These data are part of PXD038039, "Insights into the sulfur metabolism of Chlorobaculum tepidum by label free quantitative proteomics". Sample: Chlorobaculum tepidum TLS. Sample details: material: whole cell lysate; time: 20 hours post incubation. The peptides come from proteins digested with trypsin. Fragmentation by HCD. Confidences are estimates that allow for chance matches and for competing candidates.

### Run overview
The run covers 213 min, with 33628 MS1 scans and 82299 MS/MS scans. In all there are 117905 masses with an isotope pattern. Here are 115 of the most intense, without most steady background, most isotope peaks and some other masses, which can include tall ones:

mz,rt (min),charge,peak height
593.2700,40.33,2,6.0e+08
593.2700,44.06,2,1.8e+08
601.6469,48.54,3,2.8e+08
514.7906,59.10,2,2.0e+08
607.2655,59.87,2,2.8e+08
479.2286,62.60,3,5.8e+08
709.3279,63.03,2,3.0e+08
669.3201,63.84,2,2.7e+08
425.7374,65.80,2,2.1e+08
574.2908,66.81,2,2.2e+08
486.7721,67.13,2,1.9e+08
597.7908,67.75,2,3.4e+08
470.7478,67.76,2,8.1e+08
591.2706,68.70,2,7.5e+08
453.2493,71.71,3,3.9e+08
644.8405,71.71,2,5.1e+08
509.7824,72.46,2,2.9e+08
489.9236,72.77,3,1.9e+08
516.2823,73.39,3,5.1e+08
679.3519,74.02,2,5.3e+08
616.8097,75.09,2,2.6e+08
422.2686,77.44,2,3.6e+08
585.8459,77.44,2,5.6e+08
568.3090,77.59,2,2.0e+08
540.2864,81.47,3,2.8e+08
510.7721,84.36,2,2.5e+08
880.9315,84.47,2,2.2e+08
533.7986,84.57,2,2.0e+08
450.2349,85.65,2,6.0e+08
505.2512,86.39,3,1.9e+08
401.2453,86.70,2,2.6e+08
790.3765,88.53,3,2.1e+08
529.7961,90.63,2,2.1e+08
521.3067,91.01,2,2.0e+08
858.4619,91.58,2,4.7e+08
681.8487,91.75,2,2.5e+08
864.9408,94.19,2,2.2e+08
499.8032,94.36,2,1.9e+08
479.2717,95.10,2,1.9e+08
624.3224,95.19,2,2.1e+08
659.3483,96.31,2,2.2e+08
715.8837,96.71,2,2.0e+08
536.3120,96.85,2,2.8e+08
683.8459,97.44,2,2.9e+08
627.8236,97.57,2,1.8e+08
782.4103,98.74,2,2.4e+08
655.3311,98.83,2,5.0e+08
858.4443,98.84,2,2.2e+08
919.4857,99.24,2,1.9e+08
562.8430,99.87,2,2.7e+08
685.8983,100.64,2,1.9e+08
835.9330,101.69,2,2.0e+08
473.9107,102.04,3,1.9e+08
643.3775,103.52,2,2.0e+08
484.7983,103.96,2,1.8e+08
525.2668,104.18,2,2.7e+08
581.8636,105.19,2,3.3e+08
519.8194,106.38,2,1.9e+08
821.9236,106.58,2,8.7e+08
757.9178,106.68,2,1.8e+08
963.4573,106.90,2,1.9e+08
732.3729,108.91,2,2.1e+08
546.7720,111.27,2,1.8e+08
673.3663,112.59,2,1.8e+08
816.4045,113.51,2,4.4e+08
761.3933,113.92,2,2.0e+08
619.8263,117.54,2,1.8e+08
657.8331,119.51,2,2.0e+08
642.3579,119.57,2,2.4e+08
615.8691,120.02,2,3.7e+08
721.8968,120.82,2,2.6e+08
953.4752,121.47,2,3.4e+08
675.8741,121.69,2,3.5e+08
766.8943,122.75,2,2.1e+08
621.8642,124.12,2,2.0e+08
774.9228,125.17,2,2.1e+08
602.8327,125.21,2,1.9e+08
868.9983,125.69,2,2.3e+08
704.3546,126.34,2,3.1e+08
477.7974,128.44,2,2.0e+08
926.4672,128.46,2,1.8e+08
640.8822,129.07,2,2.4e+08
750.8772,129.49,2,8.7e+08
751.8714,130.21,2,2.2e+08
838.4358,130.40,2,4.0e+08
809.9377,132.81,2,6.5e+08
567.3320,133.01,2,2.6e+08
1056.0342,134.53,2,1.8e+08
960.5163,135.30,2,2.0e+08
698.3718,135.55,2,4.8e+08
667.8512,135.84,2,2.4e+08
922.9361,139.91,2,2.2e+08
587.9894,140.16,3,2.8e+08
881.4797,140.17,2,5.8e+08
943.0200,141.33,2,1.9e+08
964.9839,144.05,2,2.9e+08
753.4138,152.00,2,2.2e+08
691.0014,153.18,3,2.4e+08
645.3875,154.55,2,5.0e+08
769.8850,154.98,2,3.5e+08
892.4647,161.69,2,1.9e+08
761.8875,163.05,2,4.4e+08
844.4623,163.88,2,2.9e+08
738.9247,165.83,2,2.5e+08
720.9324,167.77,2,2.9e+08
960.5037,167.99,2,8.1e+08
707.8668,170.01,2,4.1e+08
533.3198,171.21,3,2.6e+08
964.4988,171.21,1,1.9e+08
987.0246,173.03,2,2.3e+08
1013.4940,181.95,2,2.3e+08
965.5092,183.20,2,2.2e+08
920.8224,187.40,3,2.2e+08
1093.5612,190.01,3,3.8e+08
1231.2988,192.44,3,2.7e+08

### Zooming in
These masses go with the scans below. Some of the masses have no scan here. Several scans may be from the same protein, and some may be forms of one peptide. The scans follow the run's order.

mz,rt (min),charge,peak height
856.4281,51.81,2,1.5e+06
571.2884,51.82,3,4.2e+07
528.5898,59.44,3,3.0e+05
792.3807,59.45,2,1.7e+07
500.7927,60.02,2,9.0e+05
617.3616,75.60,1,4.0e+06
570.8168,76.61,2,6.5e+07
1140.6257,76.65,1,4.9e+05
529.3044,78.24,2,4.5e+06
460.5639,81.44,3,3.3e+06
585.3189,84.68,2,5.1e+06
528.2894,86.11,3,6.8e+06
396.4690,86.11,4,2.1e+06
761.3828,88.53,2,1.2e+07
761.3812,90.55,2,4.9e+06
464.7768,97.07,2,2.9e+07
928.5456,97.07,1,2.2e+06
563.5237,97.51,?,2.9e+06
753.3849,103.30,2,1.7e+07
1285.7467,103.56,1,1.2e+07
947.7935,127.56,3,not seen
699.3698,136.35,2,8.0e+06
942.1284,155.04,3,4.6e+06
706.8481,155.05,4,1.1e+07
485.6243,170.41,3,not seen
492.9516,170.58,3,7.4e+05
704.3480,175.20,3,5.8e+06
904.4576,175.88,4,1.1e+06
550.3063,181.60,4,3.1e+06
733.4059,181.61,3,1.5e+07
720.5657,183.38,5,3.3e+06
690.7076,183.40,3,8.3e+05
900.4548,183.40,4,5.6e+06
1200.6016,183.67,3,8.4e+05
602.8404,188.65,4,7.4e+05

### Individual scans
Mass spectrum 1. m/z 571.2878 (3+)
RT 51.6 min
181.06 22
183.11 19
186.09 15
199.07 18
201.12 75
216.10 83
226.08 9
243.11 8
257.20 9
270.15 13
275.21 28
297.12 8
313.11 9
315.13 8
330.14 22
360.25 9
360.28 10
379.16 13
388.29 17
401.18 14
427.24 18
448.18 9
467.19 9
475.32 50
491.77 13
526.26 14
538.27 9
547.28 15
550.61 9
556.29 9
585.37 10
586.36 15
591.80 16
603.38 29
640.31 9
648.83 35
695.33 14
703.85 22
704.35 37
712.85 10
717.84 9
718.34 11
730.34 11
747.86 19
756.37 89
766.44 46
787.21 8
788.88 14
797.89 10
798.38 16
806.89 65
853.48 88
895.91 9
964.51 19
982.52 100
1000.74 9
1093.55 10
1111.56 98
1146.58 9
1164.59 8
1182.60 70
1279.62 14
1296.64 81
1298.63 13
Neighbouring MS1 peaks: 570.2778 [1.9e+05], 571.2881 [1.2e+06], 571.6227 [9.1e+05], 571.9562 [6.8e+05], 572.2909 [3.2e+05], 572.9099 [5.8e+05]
Peaks accounted for: y8 at 982.52 | y9 at 1111.56 | y13^2 at 756.37 | y7 at 853.48 | int(SQ) at 216.10 | y11 at 1296.64 | b2 at 201.12 | y10 at 1182.60 | y14^2 at 806.89 | y4 at 475.32 | y6 at 766.44 | y12-17^2 at 704.35 | y11^2 at 648.83 | y5 at 603.38 | y2 at 275.21 | int(SQN) at 330.14 | y12-18^2 at 703.85 | y13-17^2 at 747.86 | b2-18 at 183.11 | y8-18 at 964.51 | y7^2 at 427.24 | y3 at 388.29 | y10^2 at 591.80 | y14-17^2 at 798.38 | y9-18^2 at 547.28 | y5-17 at 586.36 | int(NA) at 186.09 | y11-17 at 1279.62 | int(SQNA) at 401.18 | b3-18 at 270.15 | y8^2 at 491.77 | int(SYQ) at 379.16 | b7 at 730.34 | y14-18^2 at 797.89 | y12^2 at 712.85 | y5-18 at 585.37 | y9-18 at 1093.55 | y9^2 at 556.29 | y11-17^2 at 640.31 | y14^3 at 538.27 | y2-18 at 257.20 | y10-18 at 1164.59 | int(QN) at 243.11 | int(NAE) at 315.13 | int(NAE-18) at 297.12
Sequences that fit:
1) VTSQNAEESYQSLKK	99%
Source protein: Probable chaperone protein ClpB 2 (clpB2, Q8KA87)

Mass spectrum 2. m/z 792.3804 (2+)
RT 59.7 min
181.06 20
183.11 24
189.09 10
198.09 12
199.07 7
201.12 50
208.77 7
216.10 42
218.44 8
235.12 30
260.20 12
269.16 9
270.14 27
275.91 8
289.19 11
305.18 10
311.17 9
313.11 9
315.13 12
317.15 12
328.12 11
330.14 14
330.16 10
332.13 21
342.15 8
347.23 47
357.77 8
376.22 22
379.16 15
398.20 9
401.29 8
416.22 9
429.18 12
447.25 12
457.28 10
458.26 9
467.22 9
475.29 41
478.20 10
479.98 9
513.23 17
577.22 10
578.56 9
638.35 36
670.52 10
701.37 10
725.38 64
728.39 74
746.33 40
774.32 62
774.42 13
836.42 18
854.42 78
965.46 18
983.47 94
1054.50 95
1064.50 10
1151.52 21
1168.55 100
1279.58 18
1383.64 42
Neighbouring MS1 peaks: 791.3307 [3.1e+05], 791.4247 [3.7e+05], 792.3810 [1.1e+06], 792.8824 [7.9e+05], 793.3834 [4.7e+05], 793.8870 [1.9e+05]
Compared with scan 1, this peptide measures about 128.10 Da lighter. Recurring here: that scan's b2. Moved by the same mass: that scan's y3 to 260.20 (y2 here), y4 to 347.23 (y3 here), y5 to 475.29 (y4 here), y6 to 638.35 (y5 here), y7 to 725.38 (y6 here).
Peaks accounted for: y10 at 1168.55 | y9 at 1054.50 | y8 at 983.47 | y7 at 854.42 | y6 at 725.38 | b2 at 201.12 | y3 at 347.23 | y12 at 1383.64 | int(SQ) at 216.10 | y4 at 475.29 | y5 at 638.35 | b3-18 at 270.14 | b2-18 at 183.11 | y10-17 at 1151.52 | y8-18 at 965.46 | y11-17 at 1279.58 | y7-18 at 836.42 | b5-17 at 513.23 | int(SYQ) at 379.16 | int(SQN) at 330.14 | int(NAE) at 315.13 | int(SQ-18) at 198.09 | int(TSQ) at 317.15 | y2 at 260.20 | int(TS) at 189.09 | y4-18 at 457.28 | b4-18 at 398.20 | b4 at 416.22 | y4-17 at 458.26
Sequences that fit:
1) VTSQNAEESYQSLK	99%
Source protein: Probable chaperone protein ClpB 2 (clpB2, Q8KA87)

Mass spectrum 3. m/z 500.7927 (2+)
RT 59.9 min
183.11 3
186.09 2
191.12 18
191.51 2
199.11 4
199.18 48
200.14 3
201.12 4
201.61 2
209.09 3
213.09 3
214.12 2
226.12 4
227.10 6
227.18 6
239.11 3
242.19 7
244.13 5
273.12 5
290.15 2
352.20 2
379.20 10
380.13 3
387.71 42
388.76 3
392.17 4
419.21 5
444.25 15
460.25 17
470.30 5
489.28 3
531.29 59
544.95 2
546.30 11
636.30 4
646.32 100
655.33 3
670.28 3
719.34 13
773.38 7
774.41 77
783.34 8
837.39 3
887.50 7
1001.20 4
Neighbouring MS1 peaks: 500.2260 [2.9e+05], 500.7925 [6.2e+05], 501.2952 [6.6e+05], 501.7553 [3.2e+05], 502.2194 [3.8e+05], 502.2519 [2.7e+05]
Peaks accounted for: y6 at 646.32 | y7 at 774.41 | y5 at 531.29 | a2 at 199.18 | y7^2 at 387.71 | y4 at 460.25 | y8^2 at 444.25 | y7-17^2 at 379.20 | int(LK) at 242.19 | y8 at 887.50 | b2 at 227.18 | b4 at 470.30 | int(KD) at 244.13 | y2-17 at 273.12 | y2 at 290.15
Sequences that fit:
1) LLKDAGIDR	99%
Source protein: Probable chaperone protein ClpB 2 (clpB2, Q8KA87)

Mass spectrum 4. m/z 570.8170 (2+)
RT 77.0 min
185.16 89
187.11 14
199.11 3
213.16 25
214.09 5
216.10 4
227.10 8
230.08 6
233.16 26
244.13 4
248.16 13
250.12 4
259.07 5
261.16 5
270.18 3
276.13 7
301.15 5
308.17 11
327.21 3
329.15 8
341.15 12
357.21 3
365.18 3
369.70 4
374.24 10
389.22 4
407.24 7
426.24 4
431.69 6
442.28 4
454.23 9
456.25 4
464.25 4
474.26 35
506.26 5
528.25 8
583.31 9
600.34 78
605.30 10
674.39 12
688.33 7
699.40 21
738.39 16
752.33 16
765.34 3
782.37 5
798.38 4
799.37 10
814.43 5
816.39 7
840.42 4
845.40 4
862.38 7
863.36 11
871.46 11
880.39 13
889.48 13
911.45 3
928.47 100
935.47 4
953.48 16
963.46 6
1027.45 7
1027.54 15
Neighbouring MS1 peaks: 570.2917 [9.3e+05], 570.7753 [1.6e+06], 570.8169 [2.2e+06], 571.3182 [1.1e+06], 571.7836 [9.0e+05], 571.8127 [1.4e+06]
Peaks accounted for: y9 at 928.47 | a2 at 185.16 | y5 at 600.34 | b2 at 213.16 | y6 at 699.40 | y10 at 1027.54 | int(PEN) at 341.15 | y8 at 871.46 | y3 at 374.24 | int(PENL) at 454.23 | y5-17 at 583.31 | int(PE) at 227.10 | int(VGGD) at 329.15 | int(GGD) at 230.08 | y7 at 814.43 | y9-17 at 911.45 | b3 at 270.18 | int(PE-28) at 199.11 | y3-17 at 357.21
Sequences that fit:
1) IVGGDVPENLK	99%
Source protein: Probable chaperone protein ClpB 2 (clpB2, Q8KA87)
Likely co-fragmented peptide: IFQM[Oxidation]MPETK, charge 2, m/z 570.78; its peaks: y2 at 248.16 | b2 at 261.16 | b3 at 389.22 | y4 at 474.26 | y5 at 605.30 | y6 at 752.33 | y7 at 880.39 | y8 at 1027.45

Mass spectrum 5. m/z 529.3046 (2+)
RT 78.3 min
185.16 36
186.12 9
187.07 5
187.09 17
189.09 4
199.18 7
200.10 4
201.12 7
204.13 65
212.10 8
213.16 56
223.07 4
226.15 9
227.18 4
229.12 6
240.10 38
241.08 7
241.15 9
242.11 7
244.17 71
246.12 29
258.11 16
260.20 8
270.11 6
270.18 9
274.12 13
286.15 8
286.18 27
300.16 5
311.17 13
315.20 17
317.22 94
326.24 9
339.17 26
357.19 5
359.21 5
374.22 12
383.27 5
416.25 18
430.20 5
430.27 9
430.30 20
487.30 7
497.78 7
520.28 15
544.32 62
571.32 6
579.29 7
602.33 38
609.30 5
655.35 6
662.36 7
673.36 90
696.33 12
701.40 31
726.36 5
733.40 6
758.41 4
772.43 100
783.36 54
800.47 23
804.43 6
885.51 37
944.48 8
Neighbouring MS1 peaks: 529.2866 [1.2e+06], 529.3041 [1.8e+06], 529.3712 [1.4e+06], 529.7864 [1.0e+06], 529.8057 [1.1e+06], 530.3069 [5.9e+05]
Peaks accounted for: y7 at 772.43 | y6 at 673.36 | y5 at 544.32 | y8 at 885.51 | b3 at 286.18 | y3 at 374.22 | y2-17 at 286.15 | y4 at 487.30 | y6-18 at 655.35 | int(EGI) at 300.16 | y3-17 at 357.19
Sequences that fit:
1) TAIVEGIAQR	99%
Source protein: Probable chaperone protein ClpB 2 (clpB2, Q8KA87)
Likely co-fragmented peptide: EQVVWTAPK, charge 2, m/z 529.29; its peaks: y2 at 244.17 | b2 at 258.11 | y3 at 315.20 | y4 at 416.25 | y5 at 602.33 | y6 at 701.40 | y7 at 800.47

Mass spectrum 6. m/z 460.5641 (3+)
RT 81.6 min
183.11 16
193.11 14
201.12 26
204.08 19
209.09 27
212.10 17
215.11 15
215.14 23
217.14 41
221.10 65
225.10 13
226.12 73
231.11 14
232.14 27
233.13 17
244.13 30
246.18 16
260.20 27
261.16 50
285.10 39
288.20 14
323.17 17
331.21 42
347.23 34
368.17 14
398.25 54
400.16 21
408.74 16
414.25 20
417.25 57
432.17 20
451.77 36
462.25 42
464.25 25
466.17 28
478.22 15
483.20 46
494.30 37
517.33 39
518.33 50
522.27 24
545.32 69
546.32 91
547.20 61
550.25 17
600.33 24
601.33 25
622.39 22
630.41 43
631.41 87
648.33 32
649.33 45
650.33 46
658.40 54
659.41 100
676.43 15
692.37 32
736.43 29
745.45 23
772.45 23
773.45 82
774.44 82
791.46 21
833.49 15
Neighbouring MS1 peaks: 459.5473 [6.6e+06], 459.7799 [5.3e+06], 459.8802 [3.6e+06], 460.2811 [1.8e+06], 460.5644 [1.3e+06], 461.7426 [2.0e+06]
Peaks accounted for: b2-64 at 221.10 | b4 at 547.20 | y7^2 at 417.25 | b4-64 at 483.20 | b2 at 285.10 | y4 at 494.30 | y3 at 347.23 | y6 at 736.43 | y5 at 622.39 | b3 at 432.17 | y2 at 246.18 | y7-17^2 at 408.74 | y7 at 833.49 | b3-64 at 368.17
Sequences that fit:
1) M[Oxidation]HFDPNKFTVK	99%
Source protein: Probable chaperone protein ClpB 2 (clpB2, Q8KA87)

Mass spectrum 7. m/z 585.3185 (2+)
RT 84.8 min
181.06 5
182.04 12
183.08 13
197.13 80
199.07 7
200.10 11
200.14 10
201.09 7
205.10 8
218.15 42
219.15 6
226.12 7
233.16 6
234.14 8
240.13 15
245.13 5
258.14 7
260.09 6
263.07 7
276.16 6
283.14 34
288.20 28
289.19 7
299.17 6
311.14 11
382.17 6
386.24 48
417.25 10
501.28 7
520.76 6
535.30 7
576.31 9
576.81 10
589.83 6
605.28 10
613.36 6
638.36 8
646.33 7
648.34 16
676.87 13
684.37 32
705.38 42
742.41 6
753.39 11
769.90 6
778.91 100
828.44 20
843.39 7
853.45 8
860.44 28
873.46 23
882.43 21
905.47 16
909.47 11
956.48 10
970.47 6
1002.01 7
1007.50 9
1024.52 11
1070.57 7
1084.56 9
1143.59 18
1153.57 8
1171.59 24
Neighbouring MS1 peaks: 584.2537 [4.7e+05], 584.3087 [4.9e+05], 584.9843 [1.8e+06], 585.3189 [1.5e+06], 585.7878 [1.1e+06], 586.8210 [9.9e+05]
Peaks accounted for: b2 at 197.13 | y2 at 288.20 | b8 at 882.43 | b7 at 753.39 | y8-17 at 956.48 | precursor-17^2 at 576.81 | y3 at 417.25 | precursor-18^2 at 576.31 | b6 at 638.36 | y7-17 at 843.39
Sequences that fit:
1) PVIGRDDEIR	99%
Source protein: Probable chaperone protein ClpB 2 (clpB2, Q8KA87)

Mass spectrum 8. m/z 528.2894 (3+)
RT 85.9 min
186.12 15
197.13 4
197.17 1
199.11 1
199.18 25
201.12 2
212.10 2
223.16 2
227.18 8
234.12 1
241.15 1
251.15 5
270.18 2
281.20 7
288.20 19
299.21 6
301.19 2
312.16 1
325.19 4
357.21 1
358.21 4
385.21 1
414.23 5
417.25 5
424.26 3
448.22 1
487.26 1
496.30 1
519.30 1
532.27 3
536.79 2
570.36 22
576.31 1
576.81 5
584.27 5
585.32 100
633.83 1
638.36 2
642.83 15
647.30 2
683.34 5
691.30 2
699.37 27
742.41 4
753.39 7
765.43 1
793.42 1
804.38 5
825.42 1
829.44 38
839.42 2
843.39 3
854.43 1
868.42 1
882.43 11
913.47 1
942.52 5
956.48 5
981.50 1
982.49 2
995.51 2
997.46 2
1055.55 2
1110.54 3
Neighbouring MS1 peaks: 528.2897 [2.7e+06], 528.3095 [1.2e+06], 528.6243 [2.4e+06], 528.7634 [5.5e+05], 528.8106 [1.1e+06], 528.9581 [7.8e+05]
Peaks accounted for: y10^2 at 585.32 | y12^2 at 699.37 | y2 at 288.20 | y11^2 at 642.83 | b2 at 186.12 | b3-18 at 281.20 | b3 at 299.21 | b4 at 414.23 | y3 at 417.25 | y8-17 at 956.48 | y10-17^2 at 576.81 | int(PV) at 197.13 | y4 at 532.27 | y7-17 at 843.39 | int(VIG) at 270.18 | int(PVIGRD) at 638.36 | y9^2 at 536.79 | y5 at 647.30 | y9-17 at 1055.55 | y11-18^2 at 633.83 | y8^2 at 487.26 | y10-18^2 at 576.31 | int(DPV) at 312.16 | b4-17^2 at 199.11 | int(KLD) at 357.21
Sequences that fit:
1) GKLDPVIGRDDEIR	99%
Source protein: Probable chaperone protein ClpB 2 (clpB2, Q8KA87)
Likely co-fragmented peptide: LLSGDPNLVK, charge 2, m/z 528.31; its peaks: b2 at 227.18 | y5 at 570.36 | y7 at 742.41 | y8 at 829.44 | y9 at 942.52

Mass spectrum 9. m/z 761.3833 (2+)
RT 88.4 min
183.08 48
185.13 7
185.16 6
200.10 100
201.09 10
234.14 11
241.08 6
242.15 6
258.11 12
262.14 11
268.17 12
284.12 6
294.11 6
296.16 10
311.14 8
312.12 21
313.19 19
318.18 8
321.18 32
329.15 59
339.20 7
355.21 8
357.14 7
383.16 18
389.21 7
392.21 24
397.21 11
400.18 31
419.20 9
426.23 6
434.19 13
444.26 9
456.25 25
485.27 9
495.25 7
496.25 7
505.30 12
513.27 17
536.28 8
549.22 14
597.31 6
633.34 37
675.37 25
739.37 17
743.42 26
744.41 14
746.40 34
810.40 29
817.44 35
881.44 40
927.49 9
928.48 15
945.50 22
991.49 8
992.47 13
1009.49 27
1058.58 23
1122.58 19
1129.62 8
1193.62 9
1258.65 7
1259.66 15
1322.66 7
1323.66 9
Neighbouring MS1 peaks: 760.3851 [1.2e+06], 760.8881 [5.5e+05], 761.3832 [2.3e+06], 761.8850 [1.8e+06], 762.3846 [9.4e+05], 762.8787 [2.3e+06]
Peaks accounted for: b2 at 200.10 | b3 at 329.15 | b2-17 at 183.08 | y9 at 881.44 | y9-64 at 817.44 | y8-64 at 746.40 | y3 at 321.18 | b4 at 400.18 | y8 at 810.40 | y10 at 1009.49 | y7-64 at 675.37 | y4 at 392.21 | y10-64 at 945.50 | b3-17 at 312.12 | int(ALQ) at 313.19 | y11 at 1122.58 | b4-17 at 383.16 | y7 at 739.37 | b5 at 513.27 | y10-17 at 992.47 | y5 at 505.30 | int(QE) at 258.11 | y2 at 234.14 | int(EA) at 201.09 | int(ASM[Oxidation]L) at 419.20 | y13 13C at 1323.66 | a5 at 485.27 | y12 at 1193.62 | y10-18 at 991.49 | b3-18 at 311.14 | y12-64 at 1129.62 | y13 at 1322.66 | b5-18 at 495.25 | int(AL) at 185.13 | y12^2 at 597.31 | int(LQ) at 242.15
Sequences that fit:
1) AQEALQAASM[Oxidation]LASSK	99%
Source protein: Probable chaperone protein ClpB 2 (clpB2, Q8KA87)

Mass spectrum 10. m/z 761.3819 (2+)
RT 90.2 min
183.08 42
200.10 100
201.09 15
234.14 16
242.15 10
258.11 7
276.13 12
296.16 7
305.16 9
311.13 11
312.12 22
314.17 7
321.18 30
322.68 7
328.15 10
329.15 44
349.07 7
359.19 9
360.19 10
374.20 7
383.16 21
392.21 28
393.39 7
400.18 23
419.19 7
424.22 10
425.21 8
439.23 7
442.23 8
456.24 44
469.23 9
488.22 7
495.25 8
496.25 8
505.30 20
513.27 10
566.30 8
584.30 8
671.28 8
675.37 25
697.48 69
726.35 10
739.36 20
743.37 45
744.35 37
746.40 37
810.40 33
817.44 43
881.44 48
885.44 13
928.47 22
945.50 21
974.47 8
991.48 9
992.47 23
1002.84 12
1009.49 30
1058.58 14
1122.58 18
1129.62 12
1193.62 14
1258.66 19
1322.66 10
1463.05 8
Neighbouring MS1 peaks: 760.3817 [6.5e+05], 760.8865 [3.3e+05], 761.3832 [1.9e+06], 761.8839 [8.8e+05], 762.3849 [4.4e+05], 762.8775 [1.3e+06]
Same precursor as scan 9, but 2 min later. The peaks in common include scan 9's y5, y7, y8, y9, y10, y11, y12 and y13.
Peaks accounted for: b2 at 200.10 | y9 at 881.44 | b3 at 329.15 | y9-64 at 817.44 | b2-17 at 183.08 | y8-64 at 746.40 | y8 at 810.40 | y3 at 321.18 | y10 at 1009.49 | y4 at 392.21 | y7-64 at 675.37 | y10-17 at 992.47 | b4 at 400.18 | b3-17 at 312.12 | y10-64 at 945.50 | b4-17 at 383.16 | y7 at 739.36 | y5 at 505.30 | y13-64 at 1258.66 | y11 at 1122.58 | y2 at 234.14 | int(EA) at 201.09 | y12 at 1193.62 | y11-64 at 1058.58 | y12-64 at 1129.62 | b3-18 at 311.13 | y13 at 1322.66 | b5 at 513.27 | int(LQ) at 242.15 | int(LASS) at 359.19 | int(QEAL) at 442.23 | b5-18 at 495.25 | int(EAL-18) at 296.16 | int(EAL) at 314.17 | int(QE) at 258.11 | int(ASM[Oxidation]L) at 419.19 | y4-18 at 374.20
Sequences that fit:
1) AQEALQAASM[Oxidation]LASSK	99%
Source protein: Probable chaperone protein ClpB 2 (clpB2, Q8KA87)

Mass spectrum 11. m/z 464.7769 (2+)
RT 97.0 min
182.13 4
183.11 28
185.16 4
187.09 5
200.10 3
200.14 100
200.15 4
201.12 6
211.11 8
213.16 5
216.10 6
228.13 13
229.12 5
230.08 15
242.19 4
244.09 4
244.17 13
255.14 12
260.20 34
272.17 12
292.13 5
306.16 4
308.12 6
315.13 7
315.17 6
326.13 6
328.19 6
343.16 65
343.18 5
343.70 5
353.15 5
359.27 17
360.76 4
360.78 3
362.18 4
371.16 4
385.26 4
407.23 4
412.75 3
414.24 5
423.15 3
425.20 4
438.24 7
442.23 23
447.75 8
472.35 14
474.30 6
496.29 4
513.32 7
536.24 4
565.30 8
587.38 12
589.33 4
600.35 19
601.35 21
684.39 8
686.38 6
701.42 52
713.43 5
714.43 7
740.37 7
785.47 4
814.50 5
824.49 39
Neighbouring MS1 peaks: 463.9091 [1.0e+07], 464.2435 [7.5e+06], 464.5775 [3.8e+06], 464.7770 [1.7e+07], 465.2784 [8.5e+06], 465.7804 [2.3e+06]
Peaks accounted for: a2 at 200.14 | int(LND) at 343.16 | y6 at 701.42 | y2 at 260.20 | int(NDLV) at 442.23 | y3 at 359.27 | y4 at 472.35 | b2 at 228.13 | y5 at 587.38 | y6-17 at 684.39 | b2-17 at 211.11 | int(DLV) at 328.19 | y7 at 814.50 | y2-18 at 242.19
Sequences that fit:
1) NLNDLVIK	99%
Source protein: Probable chaperone protein ClpB 2 (clpB2, Q8KA87)

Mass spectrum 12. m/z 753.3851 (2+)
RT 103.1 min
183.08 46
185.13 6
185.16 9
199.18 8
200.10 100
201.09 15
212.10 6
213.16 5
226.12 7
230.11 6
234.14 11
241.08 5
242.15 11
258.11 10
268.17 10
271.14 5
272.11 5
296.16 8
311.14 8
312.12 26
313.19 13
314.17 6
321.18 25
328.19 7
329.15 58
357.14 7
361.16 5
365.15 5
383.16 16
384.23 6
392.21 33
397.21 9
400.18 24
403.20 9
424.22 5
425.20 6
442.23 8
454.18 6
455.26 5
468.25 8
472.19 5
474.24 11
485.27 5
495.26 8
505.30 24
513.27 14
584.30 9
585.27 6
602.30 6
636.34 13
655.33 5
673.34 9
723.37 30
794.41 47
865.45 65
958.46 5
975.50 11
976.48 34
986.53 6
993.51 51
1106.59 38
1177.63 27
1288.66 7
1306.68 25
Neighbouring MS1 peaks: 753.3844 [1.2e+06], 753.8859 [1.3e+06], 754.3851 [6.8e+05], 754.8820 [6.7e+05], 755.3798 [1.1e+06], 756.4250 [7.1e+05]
Relative to scan 10, the neutral mass is about 15.99 Da lighter. Recurring here: scan 10's b2, b3, b4, b5, y2, y3, y4 and y5. Shifted by that mass: that scan's y7 to 723.37, y8 to 794.41, y9 to 865.45, y10 to 993.51, y11 to 1106.59.
Peaks accounted for: b2 at 200.10 | y9 at 865.45 | b3 at 329.15 | y10 at 993.51 | y8 at 794.41 | b2-17 at 183.08 | y11 at 1106.59 | y10-17 at 976.48 | y4 at 392.21 | y7 at 723.37 | y12 at 1177.63 | b3-17 at 312.12 | y13 at 1306.68 | y3 at 321.18 | b4 at 400.18 | y5 at 505.30 | b4-17 at 383.16 | int(EA) at 201.09 | b5 at 513.27 | int(ALQ) at 313.19 | y6 at 636.34 | int(LQ) at 242.15 | y10-18 at 975.50 | y2 at 234.14 | int(QE) at 258.11 | int(ASML) at 403.20 | b3-18 at 311.14 | b5-18 at 495.26 | int(EAL-18) at 296.16 | int(QEAL) at 442.23 | y13-18 at 1288.66 | int(AL) at 185.13 | int(AAS) at 230.11 | int(AAS-18) at 212.10 | int(EAL) at 314.17 | int(ALQA) at 384.23 | int(QAA) at 271.14 | a5 at 485.27 | int(AASM) at 361.16 | y9-18^2 at 424.22
Sequences that fit:
1) AQEALQAASMLASSK	99%
Source protein: Probable chaperone protein ClpB 2 (clpB2, Q8KA87)

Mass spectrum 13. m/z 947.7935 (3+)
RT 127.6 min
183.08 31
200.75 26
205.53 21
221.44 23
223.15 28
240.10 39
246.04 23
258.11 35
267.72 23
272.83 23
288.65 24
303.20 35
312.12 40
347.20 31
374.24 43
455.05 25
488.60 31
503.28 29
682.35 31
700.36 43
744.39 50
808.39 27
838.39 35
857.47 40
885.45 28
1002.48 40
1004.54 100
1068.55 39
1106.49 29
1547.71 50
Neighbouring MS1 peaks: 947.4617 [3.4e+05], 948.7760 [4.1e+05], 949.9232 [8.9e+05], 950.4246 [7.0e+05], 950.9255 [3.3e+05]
Peaks accounted for: y10-64 at 1004.54 | y8-64 at 744.39 | y4 at 374.24 | y9-64 at 857.47 | b3-18 at 312.12 | int(EAG-18) at 240.10 | y10 at 1068.55 | y3 at 303.20 | int(EAG) at 258.11 | b2-18 at 183.08 | b6-17 at 682.35 | y5 at 503.28 | b9 at 1106.49 | y8 at 808.39
Sequences that fit:
1) EAEQLKDEYISSEHLFIAM[Oxidation]SEAGVK as its M+1 isotope	90%
Source protein: Probable chaperone protein ClpB 2 (clpB2, Q8KA87)

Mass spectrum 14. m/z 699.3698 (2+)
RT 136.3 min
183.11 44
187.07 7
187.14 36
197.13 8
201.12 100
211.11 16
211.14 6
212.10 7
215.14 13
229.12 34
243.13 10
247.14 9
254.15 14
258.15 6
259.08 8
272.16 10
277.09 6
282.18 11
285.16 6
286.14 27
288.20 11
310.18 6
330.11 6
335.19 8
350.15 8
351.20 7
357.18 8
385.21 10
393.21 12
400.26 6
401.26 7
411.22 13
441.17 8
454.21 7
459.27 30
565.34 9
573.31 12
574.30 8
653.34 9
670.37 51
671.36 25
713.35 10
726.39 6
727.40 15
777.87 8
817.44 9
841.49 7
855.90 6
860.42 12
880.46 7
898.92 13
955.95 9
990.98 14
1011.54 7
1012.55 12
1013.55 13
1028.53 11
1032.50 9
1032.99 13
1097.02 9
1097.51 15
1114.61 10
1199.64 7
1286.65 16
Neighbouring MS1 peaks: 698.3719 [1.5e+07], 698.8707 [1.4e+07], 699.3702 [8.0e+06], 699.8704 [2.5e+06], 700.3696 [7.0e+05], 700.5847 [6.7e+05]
Peaks accounted for: a2 at 201.12 | b2 at 229.12 | b2-18 at 211.11 | y7 at 860.42 | y2 at 288.20
Sequences that fit:
1) LDPVIGRDDEIR	45%
2) another sequence or form	55%
Source protein: Probable chaperone protein ClpB 2 (clpB2, Q8KA87), if the peptide is right

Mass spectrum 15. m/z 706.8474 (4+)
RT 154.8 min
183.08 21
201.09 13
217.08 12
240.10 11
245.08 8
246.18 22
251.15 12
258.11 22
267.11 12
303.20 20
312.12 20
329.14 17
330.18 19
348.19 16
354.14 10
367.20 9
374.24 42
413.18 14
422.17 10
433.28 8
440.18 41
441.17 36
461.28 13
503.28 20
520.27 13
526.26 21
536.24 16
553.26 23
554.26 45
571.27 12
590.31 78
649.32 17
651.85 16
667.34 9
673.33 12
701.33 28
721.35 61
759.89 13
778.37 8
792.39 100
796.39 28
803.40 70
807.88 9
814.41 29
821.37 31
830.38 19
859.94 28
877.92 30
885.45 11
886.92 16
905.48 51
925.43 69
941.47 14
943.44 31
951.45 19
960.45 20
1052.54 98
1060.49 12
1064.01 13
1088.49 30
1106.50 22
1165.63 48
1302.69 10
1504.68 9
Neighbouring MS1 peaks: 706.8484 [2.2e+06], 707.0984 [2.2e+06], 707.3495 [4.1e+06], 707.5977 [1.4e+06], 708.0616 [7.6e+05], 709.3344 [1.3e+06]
Peaks accounted for: y8 at 792.39 | y10 at 1052.54 | y6 at 590.31 | y15^2 at 803.40 | b8-18 at 925.43 | y7 at 721.35 | y9 at 905.48 | y11 at 1165.63 | y4 at 374.24 | b4-18 at 440.18 | int(SSEH) at 441.17 | b8 at 943.44 | b14-18^2 at 821.37 | b9-18 at 1088.49 | b15-18^2 at 877.92 | b7-18 at 796.39 | y16^2 at 859.94 | b5-18 at 553.26 | int(EQ) at 258.11 | y2 at 246.18 | b9 at 1106.50 | b2-18 at 183.08 | b3-18 at 312.12 | y5 at 503.28 | y3 at 303.20 | b16^2 at 960.45 | b14^2 at 830.38 | b16-18^2 at 951.45 | int(AEQ) at 329.14 | y12^2 at 651.85 | int(KDEY) at 536.24 | b15^2 at 886.92 | y17^2 at 941.47 | y14^2 at 759.89 | b2 at 201.09 | int(SE) at 217.08 | int(HL) at 251.15 | b5 at 571.27 | int(EH) at 267.11 | int(EQ-18) at 240.10 | y12 at 1302.69 | int(SEH) at 354.14 | b13-18 at 1504.68 | int(DE) at 245.08
Sequences that fit:
1) EAEQLKDEYISSEHLFIAMSEAGVK	99%
Source protein: Probable chaperone protein ClpB 2 (clpB2, Q8KA87)

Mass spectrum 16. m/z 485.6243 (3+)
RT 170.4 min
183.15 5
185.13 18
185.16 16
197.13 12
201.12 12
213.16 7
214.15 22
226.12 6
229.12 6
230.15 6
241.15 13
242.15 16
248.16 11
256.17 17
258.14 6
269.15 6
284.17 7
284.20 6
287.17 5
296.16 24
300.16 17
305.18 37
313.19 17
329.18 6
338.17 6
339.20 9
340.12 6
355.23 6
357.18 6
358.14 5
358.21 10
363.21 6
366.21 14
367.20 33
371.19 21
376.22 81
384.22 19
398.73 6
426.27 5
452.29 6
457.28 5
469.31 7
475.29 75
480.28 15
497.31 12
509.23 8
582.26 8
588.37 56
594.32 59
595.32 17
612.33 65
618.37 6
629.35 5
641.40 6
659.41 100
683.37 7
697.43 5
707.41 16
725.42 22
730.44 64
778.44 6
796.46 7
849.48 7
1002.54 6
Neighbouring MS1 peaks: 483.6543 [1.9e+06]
Peaks accounted for: y7 at 659.41 | y4 at 376.22 | y5 at 475.29 | b6 at 612.33 | y8 at 730.44 | b6-18 at 594.32 | y6 at 588.37 | y3 at 305.18 | b4-17 at 367.20 | b3-17 at 296.16 | a2 at 214.15 | b7 at 725.42 | int(AALD) at 371.19 | b4 at 384.22 | int(IA) at 185.13 | int(IAA) at 256.17 | int(ALD) at 300.16 | b3 at 313.19 | int(LV-28) at 185.16 | b2 at 242.15 | b7-18 at 707.41 | b5-17 at 480.28 | b4-18 at 366.21 | int(LD-28) at 201.12 | b5 at 497.31 | y2 at 248.16 | y4-18 at 358.21 | int(LV) at 213.16 | b8 at 796.46 | a5 at 469.31 | b9-18 at 849.48 | int(LD) at 229.12 | int(ALV) at 284.20 | b8-18 at 778.44 | y2-18 at 230.15 | y7-18 at 641.40 | int(VAGT) at 329.18 | int(AALV) at 355.23 | y3-18 at 287.17 | y5-18 at 457.28 | a7 at 697.43
Sequences that fit:
1) QIAALDIAALVAGTK	99%
Source protein: Probable chaperone protein ClpB 2 (clpB2, Q8KA87)

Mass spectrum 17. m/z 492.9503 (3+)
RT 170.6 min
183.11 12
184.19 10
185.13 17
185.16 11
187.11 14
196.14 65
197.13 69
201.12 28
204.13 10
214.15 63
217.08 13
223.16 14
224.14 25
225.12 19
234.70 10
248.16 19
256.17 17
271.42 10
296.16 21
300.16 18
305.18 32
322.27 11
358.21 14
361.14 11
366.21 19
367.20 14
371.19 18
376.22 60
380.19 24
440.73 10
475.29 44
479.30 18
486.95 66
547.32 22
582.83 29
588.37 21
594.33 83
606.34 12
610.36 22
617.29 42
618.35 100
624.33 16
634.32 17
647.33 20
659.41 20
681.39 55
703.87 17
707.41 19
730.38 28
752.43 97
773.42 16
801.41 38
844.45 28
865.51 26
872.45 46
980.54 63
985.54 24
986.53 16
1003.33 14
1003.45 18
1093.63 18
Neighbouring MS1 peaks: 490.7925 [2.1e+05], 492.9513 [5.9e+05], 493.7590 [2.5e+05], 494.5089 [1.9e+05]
Compared with scan 16, this peptide measures about 21.98 Da heavier. Shared peaks include that scan's y2, y3, y4, y5, y6 and y7. Moved by the same mass: scan 16's b6 to 634.32.
Peaks accounted for: y13^2 at 618.35 | precursor-18^3 at 486.95 | a2 at 214.15 | y10 at 980.54 | y4 at 376.22 | b9-17 at 872.45 | y5 at 475.29 | b6-17 at 617.29 | b8-17 at 801.41 | y3 at 305.18 | y12^2 at 582.83 | b7-17 at 730.38 | b2-18 at 224.14 | b10-17 at 985.54 | y11^2 at 547.32 | y6 at 588.37 | b3-17 at 296.16 | y7 at 659.41 | b2-17 at 225.12 | y2 at 248.16 | b4-18 at 366.21 | b5-18 at 479.30 | y11 at 1093.63 | b6 at 634.32 | int(IA) at 185.13 | int(IAA) at 256.17 | y4-18 at 358.21 | b4-17 at 367.20
Sequences that fit:
1) QIAALDIAALVAGTK with a sodium ion in place of a proton (+21.982 Da) (unlocalised)	90%
Source protein: Probable chaperone protein ClpB 2 (clpB2, Q8KA87)

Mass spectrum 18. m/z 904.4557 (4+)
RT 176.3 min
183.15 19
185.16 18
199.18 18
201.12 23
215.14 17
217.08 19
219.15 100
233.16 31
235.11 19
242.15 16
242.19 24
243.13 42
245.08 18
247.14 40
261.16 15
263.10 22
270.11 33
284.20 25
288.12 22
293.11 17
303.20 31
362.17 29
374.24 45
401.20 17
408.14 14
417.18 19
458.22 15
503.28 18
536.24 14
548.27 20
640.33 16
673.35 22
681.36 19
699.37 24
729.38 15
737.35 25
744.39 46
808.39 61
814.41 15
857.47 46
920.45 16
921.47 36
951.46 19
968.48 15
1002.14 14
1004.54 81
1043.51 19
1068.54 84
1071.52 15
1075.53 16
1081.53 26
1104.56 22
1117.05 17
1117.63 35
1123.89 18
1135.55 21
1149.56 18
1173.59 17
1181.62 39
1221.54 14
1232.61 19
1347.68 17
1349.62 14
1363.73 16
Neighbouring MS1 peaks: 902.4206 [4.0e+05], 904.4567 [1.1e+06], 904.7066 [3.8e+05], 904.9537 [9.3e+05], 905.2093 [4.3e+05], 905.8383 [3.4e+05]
Compared with scan 15, the neutral mass is about 790.43 Da heavier. Shared peaks include that scan's y3, y4 and y5.
Peaks accounted for: a2 at 219.15 | y10 at 1068.54 | y10-64 at 1004.54 | y8 at 808.39 | y9-64 at 857.47 | y8-64 at 744.39 | y4 at 374.24 | b2 at 247.14 | y11 at 1181.62 | y9 at 921.47 | y11-64 at 1117.63 | int(DTA-18) at 270.11 | y3 at 303.20 | b3 at 362.17 | y7 at 737.35 | b10 at 1104.56 | int(DTA) at 288.12 | b12^2 at 673.35 | y20^2 at 1135.55 | b11 at 1232.61 | y5 at 503.28 | b30^3 at 1123.89 | int(DTAL) at 401.20 | b23^2 at 1347.68 | b19-18^2 at 1075.53 | int(KEAE) at 458.22 | int(DEY) at 408.14 | int(KDEY) at 536.24
Sequences that fit:
1) VFDTALKEAEQLKDEYISSEHLFIAM[Oxidation]SEAGVK	90%
Source protein: Probable chaperone protein ClpB 2 (clpB2, Q8KA87)

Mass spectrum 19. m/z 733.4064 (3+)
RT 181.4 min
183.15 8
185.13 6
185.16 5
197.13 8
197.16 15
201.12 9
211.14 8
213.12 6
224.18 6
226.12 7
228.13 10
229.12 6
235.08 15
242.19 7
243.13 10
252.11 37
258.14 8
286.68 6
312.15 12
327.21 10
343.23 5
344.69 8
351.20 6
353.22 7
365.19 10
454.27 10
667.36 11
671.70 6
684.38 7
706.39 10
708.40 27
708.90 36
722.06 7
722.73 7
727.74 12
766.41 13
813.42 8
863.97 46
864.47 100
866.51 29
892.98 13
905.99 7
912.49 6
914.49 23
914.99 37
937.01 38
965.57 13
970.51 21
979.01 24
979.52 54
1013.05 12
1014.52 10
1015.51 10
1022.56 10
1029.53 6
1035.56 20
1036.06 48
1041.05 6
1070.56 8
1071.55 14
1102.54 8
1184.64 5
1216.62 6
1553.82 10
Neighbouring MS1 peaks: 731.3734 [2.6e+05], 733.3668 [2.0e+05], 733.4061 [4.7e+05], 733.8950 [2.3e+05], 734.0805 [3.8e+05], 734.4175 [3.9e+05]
Peaks accounted for: y17^2 13C at 979.52 | y18^2 13C at 1036.06 | y15^2 at 863.97 | y16^2 13C at 914.99 | y12^2 13C at 708.90 | y12^2 at 708.40 | y17^2 at 979.01 | y16^2 at 914.49 | y18^2 at 1035.56 | y9-17 at 1071.55 | int(PVD) at 312.15 | b4-18 at 454.27 | y9-18 at 1070.56 | y5^2 at 344.69 | b2 at 242.19 | y16-17^2 at 905.99 | b3-18 at 353.22 | b2-18 at 224.18 | a3 at 343.23
Sequences that fit:
1) KLETPVDTLLSVVDREIDR	90%
Source protein: Probable chaperone protein ClpB 2 (clpB2, Q8KA87)

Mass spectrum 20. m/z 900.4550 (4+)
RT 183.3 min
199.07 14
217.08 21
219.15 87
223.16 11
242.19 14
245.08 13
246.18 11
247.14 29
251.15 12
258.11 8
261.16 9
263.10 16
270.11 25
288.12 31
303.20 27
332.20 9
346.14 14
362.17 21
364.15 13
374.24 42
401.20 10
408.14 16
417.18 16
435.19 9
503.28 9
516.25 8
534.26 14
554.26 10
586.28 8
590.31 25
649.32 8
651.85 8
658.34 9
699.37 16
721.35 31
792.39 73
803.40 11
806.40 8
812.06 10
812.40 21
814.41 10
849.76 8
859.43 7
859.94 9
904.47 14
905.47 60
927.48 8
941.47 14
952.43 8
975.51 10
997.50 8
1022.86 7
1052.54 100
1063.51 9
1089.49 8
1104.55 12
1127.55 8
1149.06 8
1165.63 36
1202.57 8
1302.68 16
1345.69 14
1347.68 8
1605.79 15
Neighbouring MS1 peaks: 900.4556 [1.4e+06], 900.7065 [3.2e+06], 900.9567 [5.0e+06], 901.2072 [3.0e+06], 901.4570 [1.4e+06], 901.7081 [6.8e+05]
Compared with scan 18, this peptide measures about 16.00 Da lighter. Shared peaks include that scan's b2, b3, b10, b23^2, y3, y4 and y5. Shifted by that mass: that scan's y7 to 721.35, y8 to 792.39, y9 to 905.47, y10 to 1052.54, y11 to 1165.63.
Peaks accounted for: y10 at 1052.54 | a2 at 219.15 | y8 at 792.39 | y9 at 905.47 | y4 at 374.24 | y11 at 1165.63 | int(DTA) at 288.12 | y7 at 721.35 | b2 at 247.14 | y3 at 303.20 | y6 at 590.31 | int(DTA-18) at 270.11 | b3 at 362.17 | b21^3 13C at 812.40 | int(DT) at 217.08 | int(DEY) at 408.14 | int(FD) at 263.10 | y12 at 1302.68 | y15 at 1605.79 | y17^2 at 941.47 | b8 at 904.47 | int(FDT-18) at 346.14 | b5 at 534.26 | int(LK) at 242.19 | int(DT-18) at 199.07 | b12 at 1345.69 | int(FDT) at 364.15 | int(DE) at 245.08 | int(HL) at 251.15 | b10 at 1104.55 | y2 at 246.18 | y15^2 at 803.40 | int(HL-28) at 223.16 | b21^3 at 812.06 | int(DTAL) at 401.20 | b9 at 975.51 | y16^2 at 859.94 | y5 at 503.28 | int(FIA) at 332.20 | int(FDTA) at 435.19 | int(LF) at 261.16 | y19^2 at 1063.51 | b23^2 at 1347.68 | y12^2 at 651.85 | b5-18 at 516.25 | int(EQ) at 258.11 | b22^3 at 849.76 | y20^2 at 1127.55 | b20^2 at 1149.06 | b15^2 at 859.43
Sequences that fit:
1) VFDTALKEAEQLKDEYISSEHLFIAMSEAGVK	99%
Source protein: Probable chaperone protein ClpB 2 (clpB2, Q8KA87)

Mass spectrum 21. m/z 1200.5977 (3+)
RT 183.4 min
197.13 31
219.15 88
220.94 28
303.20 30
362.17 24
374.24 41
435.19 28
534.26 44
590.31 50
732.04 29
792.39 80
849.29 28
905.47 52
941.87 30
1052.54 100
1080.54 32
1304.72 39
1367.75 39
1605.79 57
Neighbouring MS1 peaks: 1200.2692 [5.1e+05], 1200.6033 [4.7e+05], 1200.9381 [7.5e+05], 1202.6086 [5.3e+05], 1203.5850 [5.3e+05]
Relative to scan 20, this peptide measures about 0.98 Da heavier. Recurring here: that scan's b5, y3, y4, y6, y8, y9, y10 and y15.
Peaks accounted for: y10 at 1052.54 | a2 at 219.15 | y8 at 792.39 | y15 at 1605.79 | y9 at 905.47 | y6 at 590.31 | b5 at 534.26 | y4 at 374.24 | y3 at 303.20 | int(FDTA) at 435.19 | b3 at 362.17
Sequences that fit:
1) VFDTALKEAEQ[Deamidated]LKDEYISSEHLFIAMSEAGVK	65%
2) VFDTALKEAEQLKDEYISSEHLFIAMSEAGVK as its M+1 isotope	25%
The 1 Da shift has two readings: isotope or deamidation.
Source protein: Probable chaperone protein ClpB 2 (clpB2, Q8KA87)

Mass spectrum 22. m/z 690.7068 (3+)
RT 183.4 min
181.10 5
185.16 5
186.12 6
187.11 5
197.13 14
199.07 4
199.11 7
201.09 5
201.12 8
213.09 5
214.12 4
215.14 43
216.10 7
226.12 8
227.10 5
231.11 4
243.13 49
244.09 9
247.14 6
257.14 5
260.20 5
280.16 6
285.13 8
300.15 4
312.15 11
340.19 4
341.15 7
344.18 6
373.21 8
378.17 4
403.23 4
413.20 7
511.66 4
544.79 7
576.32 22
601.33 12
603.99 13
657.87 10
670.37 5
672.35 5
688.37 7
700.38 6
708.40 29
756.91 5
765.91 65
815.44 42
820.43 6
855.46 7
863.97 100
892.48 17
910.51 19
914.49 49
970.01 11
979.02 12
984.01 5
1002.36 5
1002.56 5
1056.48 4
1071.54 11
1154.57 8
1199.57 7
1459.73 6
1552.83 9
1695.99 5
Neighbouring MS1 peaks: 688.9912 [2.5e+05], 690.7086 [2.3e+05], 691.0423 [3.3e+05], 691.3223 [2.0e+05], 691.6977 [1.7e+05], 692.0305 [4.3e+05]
Against scan 19, the neutral mass is about 128.10 Da lighter. Recurring here: that scan's y12^2, y15^2, y16^2 and y17^2.
Peaks accounted for: y15^2 at 863.97 | y13^2 at 765.91 | y16^2 at 914.49 | b2 at 243.13 | a2 at 215.14 | y14^2 at 815.44 | y12^2 at 708.40 | y15^3 at 576.32 | int(PV) at 197.13 | y17^2 at 979.02 | y10^2 at 601.33 | y17-18^2 at 970.01 | int(PVD) at 312.15 | y9-17 at 1071.54 | y11^2 at 657.87 | int(LS) at 201.12 | y15-17^2 at 855.46 | y5 at 688.37 | int(TP) at 199.11 | int(TPVD) at 413.20 | y9^2 at 544.79 | b3 at 344.18 | y13-18^2 at 756.91 | int(TP-18) at 181.10 | y5-18 at 670.37 | int(SV) at 187.11 | y3 at 403.23
Sequences that fit:
1) LETPVDTLLSVVDREIDR	99%
Source protein: Probable chaperone protein ClpB 2 (clpB2, Q8KA87)

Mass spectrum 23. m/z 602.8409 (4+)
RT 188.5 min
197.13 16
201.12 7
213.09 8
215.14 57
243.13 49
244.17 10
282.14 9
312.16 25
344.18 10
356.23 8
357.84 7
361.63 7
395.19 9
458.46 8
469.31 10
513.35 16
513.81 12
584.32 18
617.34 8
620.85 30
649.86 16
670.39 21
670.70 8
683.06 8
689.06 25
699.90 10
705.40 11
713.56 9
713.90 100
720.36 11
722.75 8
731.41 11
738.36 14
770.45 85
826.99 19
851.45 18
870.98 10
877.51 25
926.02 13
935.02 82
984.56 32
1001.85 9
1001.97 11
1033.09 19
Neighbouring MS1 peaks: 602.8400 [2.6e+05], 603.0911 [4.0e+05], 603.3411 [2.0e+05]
Against scan 22, the neutral mass is about 338.24 Da heavier. Shared peaks include scan 22's b2 and b3. Moved by the same mass, divided by the ion's charge: that scan's y9^2 to 713.90 (y12^2 here), y10^2 to 770.45 (y13^2 here), y11^2 to 826.99 (y14^2 here), y12^2 to 877.51 (y15^2 here), y13^2 to 935.02 (y16^2 here).
Peaks accounted for: y12^2 at 713.90 | y13^2 at 770.45 | y16^2 at 935.02 | a2 at 215.14 | b2 at 243.13 | y17^2 at 984.56 | y10^2 at 620.85 | y18^3 at 689.06 | int(PVD) at 312.16 | y15^2 at 877.51 | y11^2 at 670.39 | y18^2 at 1033.09 | y14^2 at 826.99 | b8-18 at 851.45 | int(PV) at 197.13 | y4 at 513.35 | b7-18 at 738.36 | y16-18^2 at 926.02 | y8^2 at 513.81 | y12-17^2 at 705.40 | b3 at 344.18 | y2 at 244.17 | y19^3 at 722.75 | int(LS) at 201.12
Sequences that fit:
1) LETPVDTLLSVVDREIDRIPK	99%
Source protein: Probable chaperone protein ClpB 2 (clpB2, Q8KA87)

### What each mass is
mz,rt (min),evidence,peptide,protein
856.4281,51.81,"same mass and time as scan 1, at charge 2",VTSQNAEESYQSLKK,clpB2
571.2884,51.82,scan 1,VTSQNAEESYQSLKK,clpB2
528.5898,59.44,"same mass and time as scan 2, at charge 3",VTSQNAEESYQSLK,clpB2
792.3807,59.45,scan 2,VTSQNAEESYQSLK,clpB2
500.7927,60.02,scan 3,LLKDAGIDR,clpB2
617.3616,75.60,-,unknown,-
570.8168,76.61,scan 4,IVGGDVPENLK,clpB2
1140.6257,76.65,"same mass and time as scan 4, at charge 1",IVGGDVPENLK,clpB2
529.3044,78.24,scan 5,TAIVEGIAQR,clpB2
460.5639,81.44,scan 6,M[Oxidation]HFDPNKFTVK,clpB2
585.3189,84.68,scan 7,PVIGRDDEIR,clpB2
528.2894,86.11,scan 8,GKLDPVIGRDDEIR,clpB2
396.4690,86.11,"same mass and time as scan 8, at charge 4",GKLDPVIGRDDEIR,clpB2
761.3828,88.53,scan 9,AQEALQAASM[Oxidation]LASSK,clpB2
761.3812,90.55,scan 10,AQEALQAASM[Oxidation]LASSK,clpB2
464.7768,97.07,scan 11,NLNDLVIK,clpB2
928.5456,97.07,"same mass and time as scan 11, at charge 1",NLNDLVIK,clpB2
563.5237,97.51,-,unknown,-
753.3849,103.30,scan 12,AQEALQAASMLASSK,clpB2
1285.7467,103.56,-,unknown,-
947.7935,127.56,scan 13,EAEQLKDEYISSEHLFIAM[Oxidation]SEAGVK as its M+1 isotope,clpB2
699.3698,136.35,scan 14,LDPVIGRDDEIR (only a guess),"clpB2, if the peptide is right"
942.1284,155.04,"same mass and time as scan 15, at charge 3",EAEQLKDEYISSEHLFIAMSEAGVK,clpB2
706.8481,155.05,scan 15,EAEQLKDEYISSEHLFIAMSEAGVK,clpB2
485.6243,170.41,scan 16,QIAALDIAALVAGTK,clpB2
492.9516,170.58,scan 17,"QIAALDIAALVAGTK and a sodium ion in place of a proton (+21.982 Da), position not fixed by the fragments",clpB2
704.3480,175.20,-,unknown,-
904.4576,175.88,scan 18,VFDTALKEAEQLKDEYISSEHLFIAM[Oxidation]SEAGVK,clpB2
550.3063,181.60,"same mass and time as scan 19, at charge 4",KLETPVDTLLSVVDREIDR,clpB2
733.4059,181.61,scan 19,KLETPVDTLLSVVDREIDR,clpB2
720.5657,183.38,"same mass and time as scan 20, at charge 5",VFDTALKEAEQLKDEYISSEHLFIAMSEAGVK,clpB2
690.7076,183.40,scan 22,LETPVDTLLSVVDREIDR,clpB2
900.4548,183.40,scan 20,VFDTALKEAEQLKDEYISSEHLFIAMSEAGVK,clpB2
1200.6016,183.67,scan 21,VFDTALKEAEQ[Deamidated]LKDEYISSEHLFIAMSEAGVK (uncertain),clpB2
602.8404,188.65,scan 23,LETPVDTLLSVVDREIDRIPK,clpB2

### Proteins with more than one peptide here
- Scans 1, 2, 3, 4, 5, 6, 7, 8, 9, 10, 11, 12, 13, 15, 16, 17, 18, 19, 20, 21, 22 and 23: 16 peptides of Probable chaperone protein ClpB 2 (clpB2, Q8KA87). These scans cover residues 1-26, 54-75, 93-124, 128-136, 152-166, 170-191, 216-236 and 239-253 of its 442 residues. Scan 14 may belong here too.